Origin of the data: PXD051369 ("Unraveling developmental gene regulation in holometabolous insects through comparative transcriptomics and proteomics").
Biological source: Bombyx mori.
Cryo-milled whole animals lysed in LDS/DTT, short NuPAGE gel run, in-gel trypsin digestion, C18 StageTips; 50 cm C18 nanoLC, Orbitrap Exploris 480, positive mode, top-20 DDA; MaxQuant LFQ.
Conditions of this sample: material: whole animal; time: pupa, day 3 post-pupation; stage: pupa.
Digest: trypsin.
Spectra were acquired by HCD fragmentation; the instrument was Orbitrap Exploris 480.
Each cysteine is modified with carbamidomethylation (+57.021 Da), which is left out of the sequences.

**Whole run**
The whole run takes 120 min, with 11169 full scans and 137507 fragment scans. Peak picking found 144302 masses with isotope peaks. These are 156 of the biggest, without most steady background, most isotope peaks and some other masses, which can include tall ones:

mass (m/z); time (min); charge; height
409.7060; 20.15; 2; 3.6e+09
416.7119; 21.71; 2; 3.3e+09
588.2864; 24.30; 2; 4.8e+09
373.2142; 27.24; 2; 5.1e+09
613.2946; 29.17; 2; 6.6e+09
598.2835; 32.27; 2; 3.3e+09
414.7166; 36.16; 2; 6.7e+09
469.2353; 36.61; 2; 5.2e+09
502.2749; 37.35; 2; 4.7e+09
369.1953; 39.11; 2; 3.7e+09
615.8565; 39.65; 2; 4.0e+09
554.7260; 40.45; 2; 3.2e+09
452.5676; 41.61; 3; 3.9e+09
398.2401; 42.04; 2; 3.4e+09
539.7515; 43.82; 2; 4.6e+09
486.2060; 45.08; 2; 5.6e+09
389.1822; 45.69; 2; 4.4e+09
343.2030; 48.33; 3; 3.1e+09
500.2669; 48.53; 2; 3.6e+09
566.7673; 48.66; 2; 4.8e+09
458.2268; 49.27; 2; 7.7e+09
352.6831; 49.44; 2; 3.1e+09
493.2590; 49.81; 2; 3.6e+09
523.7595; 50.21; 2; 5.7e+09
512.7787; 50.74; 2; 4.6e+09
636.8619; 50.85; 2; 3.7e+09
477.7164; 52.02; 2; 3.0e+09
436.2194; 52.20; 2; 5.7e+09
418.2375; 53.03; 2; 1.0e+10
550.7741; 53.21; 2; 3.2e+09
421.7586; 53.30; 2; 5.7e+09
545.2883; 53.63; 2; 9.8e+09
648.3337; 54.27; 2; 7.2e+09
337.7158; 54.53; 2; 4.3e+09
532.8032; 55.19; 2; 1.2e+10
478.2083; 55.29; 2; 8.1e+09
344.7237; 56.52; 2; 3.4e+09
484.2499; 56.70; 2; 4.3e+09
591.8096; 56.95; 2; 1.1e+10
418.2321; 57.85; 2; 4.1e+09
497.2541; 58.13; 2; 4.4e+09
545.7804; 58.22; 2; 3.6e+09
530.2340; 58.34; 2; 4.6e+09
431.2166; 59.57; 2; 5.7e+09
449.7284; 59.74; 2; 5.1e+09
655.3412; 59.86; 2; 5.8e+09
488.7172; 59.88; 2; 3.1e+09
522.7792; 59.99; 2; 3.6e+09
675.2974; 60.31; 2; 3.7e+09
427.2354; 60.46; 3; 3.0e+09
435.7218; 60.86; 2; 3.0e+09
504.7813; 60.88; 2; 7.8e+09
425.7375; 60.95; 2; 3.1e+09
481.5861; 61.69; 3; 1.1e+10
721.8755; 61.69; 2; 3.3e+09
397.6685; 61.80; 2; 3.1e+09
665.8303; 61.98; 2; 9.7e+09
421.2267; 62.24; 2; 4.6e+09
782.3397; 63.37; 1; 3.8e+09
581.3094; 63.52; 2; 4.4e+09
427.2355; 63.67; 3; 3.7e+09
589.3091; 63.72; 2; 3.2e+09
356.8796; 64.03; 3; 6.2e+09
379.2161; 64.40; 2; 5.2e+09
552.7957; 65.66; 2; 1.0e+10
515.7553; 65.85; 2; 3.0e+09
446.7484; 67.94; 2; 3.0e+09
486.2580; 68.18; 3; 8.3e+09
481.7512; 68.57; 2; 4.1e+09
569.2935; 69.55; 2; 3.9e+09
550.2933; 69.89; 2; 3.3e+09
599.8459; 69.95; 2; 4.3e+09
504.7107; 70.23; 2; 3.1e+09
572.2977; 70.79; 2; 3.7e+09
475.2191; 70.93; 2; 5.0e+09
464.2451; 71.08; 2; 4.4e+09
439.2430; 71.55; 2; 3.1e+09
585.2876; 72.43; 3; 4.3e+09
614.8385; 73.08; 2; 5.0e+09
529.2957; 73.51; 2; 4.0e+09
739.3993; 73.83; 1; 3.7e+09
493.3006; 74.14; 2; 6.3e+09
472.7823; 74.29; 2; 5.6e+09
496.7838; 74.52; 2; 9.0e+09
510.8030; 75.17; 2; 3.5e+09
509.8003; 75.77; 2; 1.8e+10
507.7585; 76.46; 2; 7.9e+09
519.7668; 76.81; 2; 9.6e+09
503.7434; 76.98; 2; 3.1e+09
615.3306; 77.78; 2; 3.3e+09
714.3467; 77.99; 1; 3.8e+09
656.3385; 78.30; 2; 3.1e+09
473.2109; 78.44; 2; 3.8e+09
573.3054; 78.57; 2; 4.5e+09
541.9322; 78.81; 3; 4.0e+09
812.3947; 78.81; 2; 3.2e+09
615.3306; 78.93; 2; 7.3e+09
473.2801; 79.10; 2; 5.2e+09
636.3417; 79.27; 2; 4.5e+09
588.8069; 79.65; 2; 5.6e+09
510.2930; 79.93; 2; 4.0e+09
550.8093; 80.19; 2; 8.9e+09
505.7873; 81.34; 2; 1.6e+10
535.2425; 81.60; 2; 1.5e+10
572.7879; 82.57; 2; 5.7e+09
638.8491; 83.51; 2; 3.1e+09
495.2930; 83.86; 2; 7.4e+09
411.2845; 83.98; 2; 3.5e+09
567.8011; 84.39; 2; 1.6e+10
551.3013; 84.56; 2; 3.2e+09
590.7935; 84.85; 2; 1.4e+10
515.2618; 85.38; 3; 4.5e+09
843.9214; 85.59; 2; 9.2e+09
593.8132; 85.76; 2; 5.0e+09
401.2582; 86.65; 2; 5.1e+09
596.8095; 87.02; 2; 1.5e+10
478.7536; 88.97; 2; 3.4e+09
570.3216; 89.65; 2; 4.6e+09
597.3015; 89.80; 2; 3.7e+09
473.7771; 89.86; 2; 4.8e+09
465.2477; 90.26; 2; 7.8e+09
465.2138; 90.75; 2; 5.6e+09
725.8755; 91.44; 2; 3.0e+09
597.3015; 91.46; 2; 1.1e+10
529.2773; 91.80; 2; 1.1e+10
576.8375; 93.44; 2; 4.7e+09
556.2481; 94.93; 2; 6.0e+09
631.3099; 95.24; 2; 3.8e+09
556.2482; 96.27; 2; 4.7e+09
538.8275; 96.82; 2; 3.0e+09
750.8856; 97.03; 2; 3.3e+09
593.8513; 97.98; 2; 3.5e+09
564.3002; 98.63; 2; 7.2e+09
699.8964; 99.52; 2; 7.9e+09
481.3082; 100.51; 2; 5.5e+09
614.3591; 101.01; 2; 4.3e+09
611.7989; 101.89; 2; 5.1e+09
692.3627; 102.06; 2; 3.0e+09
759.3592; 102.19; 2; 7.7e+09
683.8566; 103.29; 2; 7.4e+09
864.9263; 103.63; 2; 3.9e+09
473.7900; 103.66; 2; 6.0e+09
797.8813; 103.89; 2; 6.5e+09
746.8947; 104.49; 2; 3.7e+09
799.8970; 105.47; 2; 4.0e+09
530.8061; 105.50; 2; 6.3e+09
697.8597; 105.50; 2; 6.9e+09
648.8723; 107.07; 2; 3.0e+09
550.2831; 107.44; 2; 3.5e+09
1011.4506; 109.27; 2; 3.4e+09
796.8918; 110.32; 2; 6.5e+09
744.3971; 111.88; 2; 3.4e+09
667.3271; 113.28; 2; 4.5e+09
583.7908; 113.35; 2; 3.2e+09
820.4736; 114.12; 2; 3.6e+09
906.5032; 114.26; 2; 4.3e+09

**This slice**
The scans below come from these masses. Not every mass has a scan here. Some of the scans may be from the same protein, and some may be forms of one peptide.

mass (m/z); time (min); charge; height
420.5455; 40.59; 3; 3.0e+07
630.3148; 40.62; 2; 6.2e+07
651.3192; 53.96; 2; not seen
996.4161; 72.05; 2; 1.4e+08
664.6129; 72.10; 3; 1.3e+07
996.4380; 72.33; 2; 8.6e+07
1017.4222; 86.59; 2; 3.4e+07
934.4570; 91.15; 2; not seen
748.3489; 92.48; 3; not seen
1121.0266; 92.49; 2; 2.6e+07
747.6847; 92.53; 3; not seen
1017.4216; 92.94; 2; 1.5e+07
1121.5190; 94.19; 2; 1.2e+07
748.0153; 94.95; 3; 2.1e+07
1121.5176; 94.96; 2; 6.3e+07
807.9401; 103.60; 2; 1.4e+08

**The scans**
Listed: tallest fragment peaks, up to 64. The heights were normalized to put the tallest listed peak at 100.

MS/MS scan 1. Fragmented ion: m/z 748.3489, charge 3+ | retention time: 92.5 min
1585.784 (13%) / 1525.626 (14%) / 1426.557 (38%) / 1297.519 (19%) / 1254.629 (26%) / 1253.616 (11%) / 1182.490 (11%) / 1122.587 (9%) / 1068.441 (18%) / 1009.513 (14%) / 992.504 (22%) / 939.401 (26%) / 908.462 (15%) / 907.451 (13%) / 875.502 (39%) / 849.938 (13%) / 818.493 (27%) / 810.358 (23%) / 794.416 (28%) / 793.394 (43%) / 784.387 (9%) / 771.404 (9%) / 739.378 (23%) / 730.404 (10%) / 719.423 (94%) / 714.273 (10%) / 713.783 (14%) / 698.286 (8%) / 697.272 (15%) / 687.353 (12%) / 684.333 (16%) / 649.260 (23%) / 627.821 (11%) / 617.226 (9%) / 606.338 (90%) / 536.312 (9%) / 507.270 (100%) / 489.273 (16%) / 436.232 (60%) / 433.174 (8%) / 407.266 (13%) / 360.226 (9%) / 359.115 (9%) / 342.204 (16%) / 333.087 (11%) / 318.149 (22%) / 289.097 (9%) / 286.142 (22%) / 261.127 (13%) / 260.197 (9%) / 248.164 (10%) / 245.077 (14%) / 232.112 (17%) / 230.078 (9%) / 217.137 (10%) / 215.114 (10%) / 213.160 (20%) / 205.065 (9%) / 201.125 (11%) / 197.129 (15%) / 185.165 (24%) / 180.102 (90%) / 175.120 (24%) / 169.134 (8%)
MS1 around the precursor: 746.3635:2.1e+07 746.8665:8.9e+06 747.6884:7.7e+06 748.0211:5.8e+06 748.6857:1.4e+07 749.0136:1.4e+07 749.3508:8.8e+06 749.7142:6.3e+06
Annotated peaks: 232.112 (a2), 360.226 (y3), 617.226 (b6), 698.286 (b7-H2O), 875.502 (y8)
Candidate: CVNGEGVQ[+0.9840]FSCQPGTIFNVK at M+1
Probability correct: 20%
Other contenders: CVNGEGVQFSCQ[+0.9840]PGTIFNVK at M+1 [10%]; CVN[+0.9840]GEGVQFSCQPGTIFNVK at M+1 [10%]

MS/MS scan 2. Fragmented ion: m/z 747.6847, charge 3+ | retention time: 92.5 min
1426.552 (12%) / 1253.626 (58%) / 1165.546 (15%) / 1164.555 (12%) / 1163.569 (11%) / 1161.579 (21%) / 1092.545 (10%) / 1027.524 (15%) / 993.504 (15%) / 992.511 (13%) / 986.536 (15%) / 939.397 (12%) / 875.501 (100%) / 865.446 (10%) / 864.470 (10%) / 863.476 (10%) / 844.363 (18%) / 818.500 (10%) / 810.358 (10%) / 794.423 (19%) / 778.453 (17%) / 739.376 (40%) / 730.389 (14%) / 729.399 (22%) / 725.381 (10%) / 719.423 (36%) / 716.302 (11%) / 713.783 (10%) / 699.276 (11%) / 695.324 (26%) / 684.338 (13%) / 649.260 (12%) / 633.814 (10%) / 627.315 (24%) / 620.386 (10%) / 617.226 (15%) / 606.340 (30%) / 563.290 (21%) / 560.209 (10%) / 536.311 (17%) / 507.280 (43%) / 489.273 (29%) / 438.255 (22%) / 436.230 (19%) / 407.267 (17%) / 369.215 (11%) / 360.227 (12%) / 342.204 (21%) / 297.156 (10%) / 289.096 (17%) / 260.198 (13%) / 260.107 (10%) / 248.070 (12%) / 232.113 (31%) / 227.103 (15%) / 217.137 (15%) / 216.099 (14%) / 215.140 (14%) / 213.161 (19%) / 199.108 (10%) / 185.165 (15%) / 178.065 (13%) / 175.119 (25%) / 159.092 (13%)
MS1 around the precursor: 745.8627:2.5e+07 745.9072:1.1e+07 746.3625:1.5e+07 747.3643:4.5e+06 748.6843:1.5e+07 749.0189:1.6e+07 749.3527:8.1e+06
Annotated peaks: 232.113 (a2), 260.107 (b2), 360.227 (y3), 369.215 (int PGTI), 438.255 (y8(2+)), 560.209 (b5), 617.226 (b6), 620.386 (y5), 699.276 (b7-NH3), 716.302 (b7), 778.453 (y7), 844.363 (b8), 875.501 (y8), 986.536 (y9-NH3), 1163.569 (y10)
Candidate: CVNGEGVQFSCQPGTIFNVK
Probability correct: 99%
Other contenders: none in contention
Looks chimeric with: DGCLNHIEENDEVLVAGFGR (3+, m/z 748.68): 175.119 (y1), 436.230 (y4), 606.340 (y6), 719.423 (y7), 810.358 (b7), 939.397 (b8), 1426.552 (b12)

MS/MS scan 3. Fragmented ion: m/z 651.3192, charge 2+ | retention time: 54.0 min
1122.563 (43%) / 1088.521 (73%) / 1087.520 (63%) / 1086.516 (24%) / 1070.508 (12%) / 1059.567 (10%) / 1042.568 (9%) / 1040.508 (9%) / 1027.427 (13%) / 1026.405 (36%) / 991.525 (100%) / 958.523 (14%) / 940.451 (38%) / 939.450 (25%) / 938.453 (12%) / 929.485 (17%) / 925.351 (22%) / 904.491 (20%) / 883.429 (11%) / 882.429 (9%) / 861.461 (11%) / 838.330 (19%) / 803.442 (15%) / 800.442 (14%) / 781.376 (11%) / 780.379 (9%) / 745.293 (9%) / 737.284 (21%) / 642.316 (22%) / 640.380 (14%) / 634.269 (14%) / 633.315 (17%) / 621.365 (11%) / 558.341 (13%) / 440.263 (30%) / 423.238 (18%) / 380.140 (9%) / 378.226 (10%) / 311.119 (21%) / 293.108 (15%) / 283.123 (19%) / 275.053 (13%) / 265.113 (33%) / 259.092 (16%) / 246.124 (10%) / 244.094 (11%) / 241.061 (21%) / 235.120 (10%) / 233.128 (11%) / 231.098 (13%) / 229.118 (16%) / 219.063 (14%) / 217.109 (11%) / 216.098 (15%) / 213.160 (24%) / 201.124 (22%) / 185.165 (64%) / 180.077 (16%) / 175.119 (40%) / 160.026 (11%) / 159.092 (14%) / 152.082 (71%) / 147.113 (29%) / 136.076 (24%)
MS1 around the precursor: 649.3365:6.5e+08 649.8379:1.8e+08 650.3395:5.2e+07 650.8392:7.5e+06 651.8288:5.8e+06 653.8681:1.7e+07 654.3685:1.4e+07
Annotated peaks: 136.076 (immonium Y), 152.082 (a1), 175.119 (y1), 180.077 (b1), 283.123 (a2), 293.108 (b2-H2O), 311.119 (b2), 380.140 (b3-H2O), 423.238 (y4-NH3), 440.263 (y4), 640.380 (y6), 642.316 (parent-H2O(2+)), 745.293 (b6-H2O), 803.442 (y7), 904.491 (y8), 991.525 (y9), 1122.563 (y10)
Candidate: [+42.0106]-HMSTYTVPPAR
Probability correct: 90%
Other contenders: none in contention

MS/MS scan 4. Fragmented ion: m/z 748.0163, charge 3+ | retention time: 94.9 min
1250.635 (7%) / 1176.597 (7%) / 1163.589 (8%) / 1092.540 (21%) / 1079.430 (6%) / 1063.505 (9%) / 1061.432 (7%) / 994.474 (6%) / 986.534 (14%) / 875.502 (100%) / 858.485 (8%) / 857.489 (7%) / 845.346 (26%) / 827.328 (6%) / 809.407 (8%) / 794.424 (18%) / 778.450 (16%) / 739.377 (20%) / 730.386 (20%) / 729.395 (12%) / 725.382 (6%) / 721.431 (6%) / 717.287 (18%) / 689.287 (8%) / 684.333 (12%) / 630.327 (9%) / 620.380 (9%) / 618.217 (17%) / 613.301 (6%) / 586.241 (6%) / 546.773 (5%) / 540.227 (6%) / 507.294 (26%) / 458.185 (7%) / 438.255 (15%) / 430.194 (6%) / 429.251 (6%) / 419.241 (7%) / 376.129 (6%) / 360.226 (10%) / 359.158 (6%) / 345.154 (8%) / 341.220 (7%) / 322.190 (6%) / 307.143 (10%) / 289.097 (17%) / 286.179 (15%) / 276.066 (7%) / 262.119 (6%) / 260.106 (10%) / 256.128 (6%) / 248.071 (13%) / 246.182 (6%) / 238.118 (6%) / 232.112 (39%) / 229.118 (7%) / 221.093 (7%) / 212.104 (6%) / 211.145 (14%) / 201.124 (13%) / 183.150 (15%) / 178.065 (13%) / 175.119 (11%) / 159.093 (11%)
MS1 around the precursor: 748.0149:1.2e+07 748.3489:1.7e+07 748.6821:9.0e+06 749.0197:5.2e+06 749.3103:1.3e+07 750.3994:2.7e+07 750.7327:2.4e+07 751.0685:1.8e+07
Relative to scan 2, the neutral mass is about 0.99 Da heavier. Shared peaks include that scan's b2, y3, y5, y7, y8, y8(2+) and y10. Moved by the same mass: that scan's b6 to 618.217, b7 to 717.287, b8 to 845.346.
Annotated peaks: 232.112 (a2), 238.118 (int PGT-H2O), 246.182 (y2), 248.071 (int SC), 256.128 (int PGT), 260.106 (b2), 262.119 (int FN), 289.097 (int CQ), 360.226 (y3), 376.129 (int SCQ), 429.251 (y8-H2O(2+)), 438.255 (y8(2+)), 507.294 (y4), 618.217 (b6), 620.380 (y5), 630.327 (int PGTIFN), 717.287 (b7), 721.431 (y6), 778.450 (y7), 827.328 (b8-H2O), 845.346 (b8), 857.489 (y8-H2O), 858.485 (y8-NH3), 875.502 (y8), 986.534 (y9-NH3), 1061.432 (b10-H2O), 1079.430 (b10), 1163.589 (y10), 1250.635 (y11)
Candidate: CVN[+0.9840]GEGVQFSCQPGTIFNVK
Probability correct: 95%
Other contenders: none in contention

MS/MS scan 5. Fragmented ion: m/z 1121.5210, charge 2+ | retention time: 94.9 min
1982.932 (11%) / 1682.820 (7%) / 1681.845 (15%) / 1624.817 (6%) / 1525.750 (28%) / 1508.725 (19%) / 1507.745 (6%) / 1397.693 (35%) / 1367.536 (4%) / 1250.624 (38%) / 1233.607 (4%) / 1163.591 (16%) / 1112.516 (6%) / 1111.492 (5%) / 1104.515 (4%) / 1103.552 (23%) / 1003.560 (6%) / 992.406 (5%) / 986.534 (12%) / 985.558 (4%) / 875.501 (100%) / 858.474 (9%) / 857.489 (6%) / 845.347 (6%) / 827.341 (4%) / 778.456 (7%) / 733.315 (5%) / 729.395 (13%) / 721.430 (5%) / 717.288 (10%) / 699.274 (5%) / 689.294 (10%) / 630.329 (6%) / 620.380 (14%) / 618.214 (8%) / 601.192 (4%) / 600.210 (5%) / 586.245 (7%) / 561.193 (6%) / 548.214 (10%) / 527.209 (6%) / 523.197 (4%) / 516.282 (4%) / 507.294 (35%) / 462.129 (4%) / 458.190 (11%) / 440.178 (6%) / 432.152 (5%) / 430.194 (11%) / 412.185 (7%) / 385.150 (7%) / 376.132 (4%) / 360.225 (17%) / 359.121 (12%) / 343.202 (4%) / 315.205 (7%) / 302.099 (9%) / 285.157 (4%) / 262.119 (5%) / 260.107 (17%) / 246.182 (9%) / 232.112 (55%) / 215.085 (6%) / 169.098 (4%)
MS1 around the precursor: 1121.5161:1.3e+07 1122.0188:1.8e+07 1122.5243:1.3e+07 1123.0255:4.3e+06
The same neutral mass as scan 4, in a different charge state and at about the same time. Shared peaks include that scan's y2, y3, y4, y5, y6, y8, y10 and y11.
Annotated peaks: 232.112 (a2), 246.182 (y2), 260.107 (b2), 262.119 (int FN), 285.157 (int GVQ), 302.099 (int N[+0.9840]GE), 343.202 (y3-NH3), 359.121 (int N[+0.9840]GEG), 360.225 (y3), 376.132 (int SCQ), 432.152 (b4), 507.294 (y4), 516.282 (int PGTIF), 523.197 (int QFSC), 561.193 (b5), 600.210 (b6-H2O), 601.192 (b6-NH3), 620.380 (y5), 630.329 (int PGTIFN), 689.294 (a7), 699.274 (b7-H2O), 717.288 (b7), 721.430 (y6), 827.341 (b8-H2O), 845.347 (b8), 857.489 (y8-H2O), 858.474 (y8-NH3), 875.501 (y8), 985.558 (y9-H2O), 986.534 (y9-NH3), 1003.560 (y9), 1112.516 (parent-H2O(2+)), 1163.591 (y10), 1233.607 (y11-NH3), 1250.624 (y11), 1367.536 (b12), 1397.693 (y12), 1507.745 (y13-H2O), 1508.725 (y13-NH3), 1525.750 (y13), 1624.817 (y14), 1681.845 (y15), 1982.932 (y18)
Candidate: CVN[+0.9840]GEGVQFSCQPGTIFNVK
Probability correct: 98%
Other contenders: none in contention

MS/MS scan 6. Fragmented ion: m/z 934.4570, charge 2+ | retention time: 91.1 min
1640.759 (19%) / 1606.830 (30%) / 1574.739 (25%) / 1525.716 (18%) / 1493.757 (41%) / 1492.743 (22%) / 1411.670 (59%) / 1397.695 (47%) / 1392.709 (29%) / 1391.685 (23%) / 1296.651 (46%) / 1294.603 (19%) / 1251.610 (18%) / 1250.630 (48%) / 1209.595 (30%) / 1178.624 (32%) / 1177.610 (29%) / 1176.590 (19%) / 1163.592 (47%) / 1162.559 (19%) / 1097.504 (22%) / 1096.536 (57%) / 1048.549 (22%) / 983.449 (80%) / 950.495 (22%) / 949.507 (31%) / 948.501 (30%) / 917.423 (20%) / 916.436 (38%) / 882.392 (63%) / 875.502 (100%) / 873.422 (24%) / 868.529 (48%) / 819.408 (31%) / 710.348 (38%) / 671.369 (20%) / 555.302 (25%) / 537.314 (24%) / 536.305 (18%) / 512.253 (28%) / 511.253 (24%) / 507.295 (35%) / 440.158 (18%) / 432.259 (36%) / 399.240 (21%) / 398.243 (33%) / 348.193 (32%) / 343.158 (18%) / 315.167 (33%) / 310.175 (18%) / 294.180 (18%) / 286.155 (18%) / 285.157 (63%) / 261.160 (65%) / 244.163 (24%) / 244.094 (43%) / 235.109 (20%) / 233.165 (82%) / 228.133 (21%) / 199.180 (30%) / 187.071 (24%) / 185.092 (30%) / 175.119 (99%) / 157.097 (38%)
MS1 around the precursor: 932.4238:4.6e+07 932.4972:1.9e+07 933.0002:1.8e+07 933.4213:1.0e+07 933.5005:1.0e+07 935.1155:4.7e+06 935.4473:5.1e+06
Relative to scan 2, the neutral mass is about 373.13 Da lighter. Shared peaks include that scan's y8 and y10. Shifted by that mass: that scan's b5 to 187.071 (b2 here), b6 to 244.094 (b3 here).
Annotated peaks: 187.071 (b2), 244.094 (b3), 315.167 (a4), 343.158 (b4), 507.295 (y4), 875.502 (y8), 1163.592 (y10), 1250.630 (y11), 1397.695 (y12), 1606.830 (y14-H2O)
Candidate: GEGVQFSCQPGTIFNVK
Probability correct: 99%
Other contenders: none in contention

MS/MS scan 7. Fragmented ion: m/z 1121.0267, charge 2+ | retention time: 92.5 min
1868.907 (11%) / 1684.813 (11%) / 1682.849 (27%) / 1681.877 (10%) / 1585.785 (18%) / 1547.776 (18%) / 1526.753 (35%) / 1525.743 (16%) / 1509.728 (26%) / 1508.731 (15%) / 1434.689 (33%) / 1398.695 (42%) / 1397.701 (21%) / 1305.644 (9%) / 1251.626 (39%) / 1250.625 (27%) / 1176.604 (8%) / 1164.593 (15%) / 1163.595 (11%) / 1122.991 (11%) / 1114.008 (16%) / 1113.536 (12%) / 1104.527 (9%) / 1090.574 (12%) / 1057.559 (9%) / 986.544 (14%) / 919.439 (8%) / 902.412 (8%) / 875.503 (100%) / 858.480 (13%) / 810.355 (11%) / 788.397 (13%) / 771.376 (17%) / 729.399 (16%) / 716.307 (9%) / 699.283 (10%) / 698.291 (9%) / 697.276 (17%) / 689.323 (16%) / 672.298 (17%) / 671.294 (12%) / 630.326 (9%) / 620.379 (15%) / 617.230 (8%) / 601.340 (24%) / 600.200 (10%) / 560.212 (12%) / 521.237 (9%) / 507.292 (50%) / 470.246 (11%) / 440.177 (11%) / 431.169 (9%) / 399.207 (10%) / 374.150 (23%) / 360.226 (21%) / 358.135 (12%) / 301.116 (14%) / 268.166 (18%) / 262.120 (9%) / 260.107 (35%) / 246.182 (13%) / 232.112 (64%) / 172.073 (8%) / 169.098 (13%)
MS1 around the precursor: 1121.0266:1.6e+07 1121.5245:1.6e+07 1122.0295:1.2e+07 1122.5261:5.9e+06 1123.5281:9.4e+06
Same neutral mass as scan 2, at another charge and at about the same time. Shared peaks include scan 2's b2, b5, b7, y3, y5, y8 and y10.
Annotated peaks: 172.073 (int NG), 232.112 (a2), 246.182 (y2), 260.107 (b2), 262.120 (int FN), 301.116 (int NGE), 358.135 (int NGEG), 360.226 (y3), 374.150 (b3), 431.169 (b4), 507.292 (y4), 560.212 (b5), 620.379 (y5), 630.326 (int PGTIFN), 698.291 (b7-H2O), 699.283 (b7-NH3), 716.307 (b7), 858.480 (y8-NH3), 875.503 (y8), 1163.595 (y10), 1164.593 (y10+i), 1250.625 (y11), 1251.626 (y11+i), 1397.701 (y12), 1508.731 (y13-NH3), 1509.728 (y13-NH3+i), 1525.743 (y13)
Candidate: CVNGEGVQFSCQPGTIFNVK
Probability correct: 99%
Other contenders: none in contention

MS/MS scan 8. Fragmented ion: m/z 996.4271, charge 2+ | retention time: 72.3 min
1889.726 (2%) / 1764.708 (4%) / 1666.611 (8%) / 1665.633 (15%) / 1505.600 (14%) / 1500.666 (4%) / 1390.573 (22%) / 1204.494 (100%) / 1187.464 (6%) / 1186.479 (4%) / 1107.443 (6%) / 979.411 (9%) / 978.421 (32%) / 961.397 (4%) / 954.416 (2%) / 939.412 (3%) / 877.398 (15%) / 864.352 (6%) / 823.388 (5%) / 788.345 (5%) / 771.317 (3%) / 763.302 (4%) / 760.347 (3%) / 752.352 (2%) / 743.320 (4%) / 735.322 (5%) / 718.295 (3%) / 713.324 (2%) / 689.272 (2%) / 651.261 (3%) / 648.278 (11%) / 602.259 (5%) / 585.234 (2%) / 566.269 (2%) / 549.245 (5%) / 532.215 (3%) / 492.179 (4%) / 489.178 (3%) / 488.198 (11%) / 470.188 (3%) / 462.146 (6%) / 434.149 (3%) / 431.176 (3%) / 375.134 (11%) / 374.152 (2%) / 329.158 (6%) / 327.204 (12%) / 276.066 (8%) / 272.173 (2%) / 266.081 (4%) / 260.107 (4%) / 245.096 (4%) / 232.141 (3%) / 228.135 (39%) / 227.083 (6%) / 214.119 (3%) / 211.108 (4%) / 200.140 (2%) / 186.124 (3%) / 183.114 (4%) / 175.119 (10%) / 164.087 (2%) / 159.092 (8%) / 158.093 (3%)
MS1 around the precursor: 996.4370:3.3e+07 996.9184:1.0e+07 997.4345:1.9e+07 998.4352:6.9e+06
Annotated peaks: 159.092 (immonium W), 186.124 (int NV-CO), 200.140 (a2), 211.108 (b2-NH3), 214.119 (int NV), 228.135 (b2), 260.107 (int VC), 266.081 (y2), 276.066 (int CD), 327.204 (b3), 374.152 (int NVC), 375.134 (int VCD), 462.146 (int CDW), 489.178 (int NVCD), 492.179 (y4), 585.234 (b5-NH3), 602.259 (b5), 648.278 (y5), 713.324 (int PENTDR), 760.347 (a6), 763.302 (y6), 771.317 (b6-NH3), 788.345 (b6), 864.352 (y7), 1107.443 (y9), 1186.479 (y10-H2O), 1187.464 (y10-NH3), 1204.494 (y10), 1390.573 (y11), 1500.666 (b12), 1505.600 (y12), 1665.633 (y13), 1764.708 (y14)
Candidate: LNVCDWPENTDRPECS
Probability correct: 90%
Other contenders: none in contention

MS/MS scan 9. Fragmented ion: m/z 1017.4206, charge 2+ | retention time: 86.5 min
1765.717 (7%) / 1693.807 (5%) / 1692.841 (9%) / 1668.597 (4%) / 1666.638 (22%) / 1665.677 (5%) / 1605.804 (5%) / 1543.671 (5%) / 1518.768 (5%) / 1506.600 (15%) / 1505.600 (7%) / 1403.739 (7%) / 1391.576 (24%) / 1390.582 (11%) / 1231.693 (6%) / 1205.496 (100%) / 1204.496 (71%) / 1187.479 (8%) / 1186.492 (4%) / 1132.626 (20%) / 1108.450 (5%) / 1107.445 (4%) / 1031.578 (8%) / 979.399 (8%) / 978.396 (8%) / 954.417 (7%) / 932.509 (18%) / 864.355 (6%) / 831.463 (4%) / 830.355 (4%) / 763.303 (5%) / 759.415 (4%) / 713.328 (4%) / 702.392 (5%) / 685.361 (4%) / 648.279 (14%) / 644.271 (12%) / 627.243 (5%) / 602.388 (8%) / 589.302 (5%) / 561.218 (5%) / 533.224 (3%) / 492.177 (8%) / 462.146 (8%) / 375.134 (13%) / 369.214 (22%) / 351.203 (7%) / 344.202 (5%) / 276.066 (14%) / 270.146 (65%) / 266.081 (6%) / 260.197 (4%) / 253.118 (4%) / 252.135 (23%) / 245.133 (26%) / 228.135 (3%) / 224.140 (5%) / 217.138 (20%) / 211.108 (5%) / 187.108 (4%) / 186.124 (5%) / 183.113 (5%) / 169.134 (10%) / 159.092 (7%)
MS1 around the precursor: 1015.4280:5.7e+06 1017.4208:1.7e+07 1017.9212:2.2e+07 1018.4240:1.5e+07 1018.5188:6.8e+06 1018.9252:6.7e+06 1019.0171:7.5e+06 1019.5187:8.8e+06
Relative to scan 8, the neutral mass is about 41.99 Da heavier. Shared peaks include scan 8's y4, y5, y6, y7, y9, y10, y11 and y12.
Annotated peaks: 159.092 (immonium W), 252.135 (b2-H2O), 253.118 (b2-NH3), 266.081 (y2), 270.146 (b2), 351.203 (b3-H2O), 369.214 (b3), 375.134 (int VCD), 462.146 (int CDW), 492.177 (y4), 561.218 (int VCDW), 627.243 (b5-NH3), 644.271 (b5), 648.279 (y5), 713.328 (int PENTDR), 763.303 (y6), 830.355 (b6), 864.355 (y7), 978.396 (y8), 979.399 (y8+i), 1107.445 (y9), 1108.450 (y9+i), 1186.492 (y10-H2O), 1204.496 (y10), 1205.496 (y10+i), 1390.582 (y11), 1505.600 (y12)
Candidate: [+42.0106]-LNVCDWPENTDRPECS
Probability correct: 75%
Other contenders: none in contention

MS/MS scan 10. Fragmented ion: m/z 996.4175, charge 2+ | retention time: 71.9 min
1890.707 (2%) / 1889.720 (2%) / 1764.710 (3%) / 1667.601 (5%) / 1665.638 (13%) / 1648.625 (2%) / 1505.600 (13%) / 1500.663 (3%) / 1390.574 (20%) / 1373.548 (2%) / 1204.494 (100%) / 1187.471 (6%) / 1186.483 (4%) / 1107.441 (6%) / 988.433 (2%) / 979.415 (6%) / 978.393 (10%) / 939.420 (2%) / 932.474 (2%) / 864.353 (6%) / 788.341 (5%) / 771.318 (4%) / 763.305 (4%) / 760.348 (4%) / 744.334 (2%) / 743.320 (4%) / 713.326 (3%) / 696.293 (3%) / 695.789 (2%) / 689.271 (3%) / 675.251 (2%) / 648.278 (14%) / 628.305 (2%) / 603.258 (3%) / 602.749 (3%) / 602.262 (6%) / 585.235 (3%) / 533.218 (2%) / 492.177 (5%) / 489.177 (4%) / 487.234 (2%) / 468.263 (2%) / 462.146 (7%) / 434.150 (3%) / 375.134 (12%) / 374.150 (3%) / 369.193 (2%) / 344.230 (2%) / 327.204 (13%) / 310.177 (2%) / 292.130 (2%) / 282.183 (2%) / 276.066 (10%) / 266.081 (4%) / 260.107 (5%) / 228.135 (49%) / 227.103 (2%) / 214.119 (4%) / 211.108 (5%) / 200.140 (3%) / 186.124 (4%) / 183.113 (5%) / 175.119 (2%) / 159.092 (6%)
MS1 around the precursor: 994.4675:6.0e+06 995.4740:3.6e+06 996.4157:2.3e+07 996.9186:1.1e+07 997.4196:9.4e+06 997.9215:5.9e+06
The same precursor as scan 8 and at about the same time. Recurring here: scan 8's y6, y7, y9, y10, y11, y12, y13 and y14.
Annotated peaks: 159.092 (immonium W), 186.124 (int NV-CO), 200.140 (a2), 211.108 (b2-NH3), 214.119 (int NV), 227.103 (int PE), 228.135 (b2), 260.107 (int VC), 266.081 (y2), 276.066 (int CD), 310.177 (b3-NH3), 327.204 (b3), 374.150 (int NVC), 375.134 (int VCD), 462.146 (int CDW), 487.234 (b4), 489.177 (int NVCD), 492.177 (y4), 585.235 (b5-NH3), 602.262 (b5), 602.749 (y10(2+)), 648.278 (y5), 695.789 (y11(2+)), 696.293 (y11(2+)+i), 713.326 (int PENTDR), 760.348 (a6), 763.305 (y6), 771.318 (b6-NH3), 788.341 (b6), 864.353 (y7), 978.393 (y8), 1107.441 (y9), 1186.483 (y10-H2O), 1187.471 (y10-NH3), 1204.494 (y10), 1373.548 (y11-NH3), 1390.574 (y11), 1500.663 (b12), 1505.600 (y12), 1665.638 (y13), 1764.710 (y14)
Candidate: LNVCDWPENTDRPECS
Probability correct: 99%
Other contenders: none in contention

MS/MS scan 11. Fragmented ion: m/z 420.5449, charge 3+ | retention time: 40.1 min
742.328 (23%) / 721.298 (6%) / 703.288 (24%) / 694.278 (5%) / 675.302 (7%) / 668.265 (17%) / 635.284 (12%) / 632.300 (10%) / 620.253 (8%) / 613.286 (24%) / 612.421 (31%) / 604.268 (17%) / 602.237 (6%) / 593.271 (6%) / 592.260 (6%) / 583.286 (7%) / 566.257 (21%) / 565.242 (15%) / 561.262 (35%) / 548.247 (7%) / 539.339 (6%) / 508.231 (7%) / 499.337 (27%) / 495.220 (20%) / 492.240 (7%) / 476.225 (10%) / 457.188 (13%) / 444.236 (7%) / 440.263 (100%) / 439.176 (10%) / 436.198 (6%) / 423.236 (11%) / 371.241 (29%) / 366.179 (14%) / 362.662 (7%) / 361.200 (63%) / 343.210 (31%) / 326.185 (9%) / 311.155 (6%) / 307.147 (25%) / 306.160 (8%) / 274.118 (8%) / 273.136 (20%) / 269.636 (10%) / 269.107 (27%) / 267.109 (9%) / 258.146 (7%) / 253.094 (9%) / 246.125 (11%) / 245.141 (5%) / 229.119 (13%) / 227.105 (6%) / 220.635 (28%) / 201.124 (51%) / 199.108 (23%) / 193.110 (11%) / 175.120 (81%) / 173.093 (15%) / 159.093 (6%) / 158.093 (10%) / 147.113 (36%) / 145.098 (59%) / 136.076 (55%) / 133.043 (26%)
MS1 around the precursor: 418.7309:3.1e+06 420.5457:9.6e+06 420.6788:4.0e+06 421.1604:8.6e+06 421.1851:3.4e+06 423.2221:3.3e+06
Against scan 3, the neutral mass is about 42.01 Da lighter. The peaks in common include scan 3's y1 and y4. Shifted by that mass: scan 3's b2 to 269.107.
Annotated peaks: 136.076 (immonium Y), 158.093 (y1-NH3), 175.120 (y1), 220.635 (y4(2+)), 269.107 (b2), 326.185 (y3-NH3), 343.210 (y3), 423.236 (y4-NH3), 439.176 (b4-H2O), 440.263 (y4), 444.236 (y8-NH3(2+)), 457.188 (b4), 592.260 (a5), 602.237 (b5-H2O), 620.253 (b5), 703.288 (b6-H2O), 721.298 (b6)
Candidate: HMSTYTVPPAR
Probability correct: 99%
Other contenders: none in contention

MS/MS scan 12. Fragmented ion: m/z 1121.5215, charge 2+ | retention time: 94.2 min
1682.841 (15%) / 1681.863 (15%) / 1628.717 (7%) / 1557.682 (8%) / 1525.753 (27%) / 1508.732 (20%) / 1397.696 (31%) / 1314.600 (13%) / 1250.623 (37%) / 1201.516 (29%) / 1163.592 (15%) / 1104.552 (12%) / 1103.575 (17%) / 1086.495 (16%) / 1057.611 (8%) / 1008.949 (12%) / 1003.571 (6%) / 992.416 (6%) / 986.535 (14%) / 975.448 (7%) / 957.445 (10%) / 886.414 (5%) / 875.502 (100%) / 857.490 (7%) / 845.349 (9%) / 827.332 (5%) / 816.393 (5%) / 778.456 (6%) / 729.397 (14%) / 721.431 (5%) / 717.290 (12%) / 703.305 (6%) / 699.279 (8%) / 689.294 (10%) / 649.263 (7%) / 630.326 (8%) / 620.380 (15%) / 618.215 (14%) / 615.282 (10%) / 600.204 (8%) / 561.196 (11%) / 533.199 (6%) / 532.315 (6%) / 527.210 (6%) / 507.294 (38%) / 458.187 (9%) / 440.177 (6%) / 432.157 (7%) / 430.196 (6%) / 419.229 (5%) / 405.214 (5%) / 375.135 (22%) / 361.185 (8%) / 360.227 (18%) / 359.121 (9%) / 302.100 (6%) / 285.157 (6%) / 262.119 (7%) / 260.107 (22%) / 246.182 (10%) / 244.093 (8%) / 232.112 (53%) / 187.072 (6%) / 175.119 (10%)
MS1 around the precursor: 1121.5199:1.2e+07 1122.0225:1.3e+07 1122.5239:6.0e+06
The same precursor as scan 5. The peaks in common include scan 5's y5, y6, y8, y9, y10, y11, y12 and y13.
Annotated peaks: 187.072 (int GE), 232.112 (a2), 244.093 (int GEG), 246.182 (y2), 260.107 (b2), 262.119 (int FN), 285.157 (int GVQ), 302.100 (int N[+0.9840]GE), 359.121 (int N[+0.9840]GEG), 360.227 (y3), 375.135 (b3), 419.229 (int GTIF), 432.157 (b4), 507.294 (y4), 561.196 (b5), 600.204 (b6-H2O), 618.215 (b6), 620.380 (y5), 630.326 (int PGTIFN), 689.294 (a7), 699.279 (b7-H2O), 717.290 (b7), 721.431 (y6), 778.456 (y7), 827.332 (b8-H2O), 845.349 (b8), 857.490 (y8-H2O), 875.502 (y8), 986.535 (y9-NH3), 992.416 (b9), 1003.571 (y9), 1163.592 (y10), 1250.623 (y11), 1397.696 (y12), 1508.732 (y13-NH3), 1525.753 (y13)
Candidate: CVN[+0.9840]GEGVQFSCQPGTIFNVK
Probability correct: 99%
Other contenders: none in contention

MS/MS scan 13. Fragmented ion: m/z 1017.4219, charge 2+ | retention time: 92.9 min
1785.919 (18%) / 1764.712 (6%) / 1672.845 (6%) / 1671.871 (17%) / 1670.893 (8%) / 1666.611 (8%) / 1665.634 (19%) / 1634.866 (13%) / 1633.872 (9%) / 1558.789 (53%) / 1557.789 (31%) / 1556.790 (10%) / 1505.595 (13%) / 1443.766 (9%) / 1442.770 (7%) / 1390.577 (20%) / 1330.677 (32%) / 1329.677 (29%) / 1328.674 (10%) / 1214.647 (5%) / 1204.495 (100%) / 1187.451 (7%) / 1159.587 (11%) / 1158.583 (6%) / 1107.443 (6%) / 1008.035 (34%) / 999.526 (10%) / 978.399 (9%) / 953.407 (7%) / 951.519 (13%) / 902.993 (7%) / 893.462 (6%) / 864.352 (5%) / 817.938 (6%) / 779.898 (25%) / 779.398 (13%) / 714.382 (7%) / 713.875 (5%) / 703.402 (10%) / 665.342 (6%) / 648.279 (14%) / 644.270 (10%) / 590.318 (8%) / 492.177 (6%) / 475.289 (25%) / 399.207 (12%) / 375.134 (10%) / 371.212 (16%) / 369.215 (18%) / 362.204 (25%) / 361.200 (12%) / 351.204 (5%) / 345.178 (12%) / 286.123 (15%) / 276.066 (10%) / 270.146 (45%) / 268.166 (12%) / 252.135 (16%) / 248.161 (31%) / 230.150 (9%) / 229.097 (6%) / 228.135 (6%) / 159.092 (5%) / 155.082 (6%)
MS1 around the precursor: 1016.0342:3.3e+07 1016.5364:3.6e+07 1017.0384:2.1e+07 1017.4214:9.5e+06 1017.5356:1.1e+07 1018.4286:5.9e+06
Relative to scan 8, the neutral mass is about 41.99 Da heavier. Shared peaks include scan 8's y5, y7, y9, y10, y11, y12, y13 and y14.
Annotated peaks: 159.092 (immonium W), 252.135 (b2-H2O), 270.146 (b2), 351.204 (b3-H2O), 369.215 (b3), 375.134 (int VCD), 492.177 (y4), 644.270 (b5), 648.279 (y5), 864.352 (y7), 978.399 (y8), 1107.443 (y9), 1204.495 (y10), 1390.577 (y11), 1505.595 (y12), 1665.634 (y13), 1764.712 (y14)
Candidate: [+42.0106]-LNVCDWPENTDRPECS
Probability correct: 85%
Other contenders: none in contention

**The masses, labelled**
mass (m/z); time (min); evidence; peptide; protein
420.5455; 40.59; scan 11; HMSTYTVPPAR; chitinase (Q9GQC4)
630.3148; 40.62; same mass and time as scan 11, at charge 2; HMSTYTVPPAR; chitinase (Q9GQC4)
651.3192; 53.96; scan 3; [+42.0106]-HMSTYTVPPAR; chitinase (Q9GQC4)
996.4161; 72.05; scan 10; LNVCDWPENTDRPECS; chitinase (Q9GQC4)
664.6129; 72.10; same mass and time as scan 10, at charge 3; LNVCDWPENTDRPECS; chitinase (Q9GQC4)
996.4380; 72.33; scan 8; LNVCDWPENTDRPECS; chitinase (Q9GQC4)
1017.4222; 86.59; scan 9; [+42.0106]-LNVCDWPENTDRPECS (uncertain); chitinase (Q9GQC4), if the peptide is right
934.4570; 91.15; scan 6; GEGVQFSCQPGTIFNVK; chitinase (Q9GQC4)
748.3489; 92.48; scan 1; CVNGEGVQ[+0.9840]FSCQPGTIFNVK at M+1 (only a guess); chitinase (Q9GQC4), if the peptide is right
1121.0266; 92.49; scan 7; CVNGEGVQFSCQPGTIFNVK; chitinase (Q9GQC4)
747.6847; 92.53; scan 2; CVNGEGVQFSCQPGTIFNVK; chitinase (Q9GQC4)
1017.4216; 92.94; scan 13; [+42.0106]-LNVCDWPENTDRPECS; chitinase (Q9GQC4)
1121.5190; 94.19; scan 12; CVN[+0.9840]GEGVQFSCQPGTIFNVK; chitinase (Q9GQC4)
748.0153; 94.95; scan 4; CVN[+0.9840]GEGVQFSCQPGTIFNVK; chitinase (Q9GQC4)
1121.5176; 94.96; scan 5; CVN[+0.9840]GEGVQFSCQPGTIFNVK; chitinase (Q9GQC4)
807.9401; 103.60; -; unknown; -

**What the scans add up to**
- Scans 2, 3, 4, 5, 6, 7, 8, 10, 11, 12 and 13: 4 peptides of chitinase (693039, Q9GQC4). These scans cover residues 396-406 and 509-544 of its 544 residues. Scans 1 and 9 may belong here too.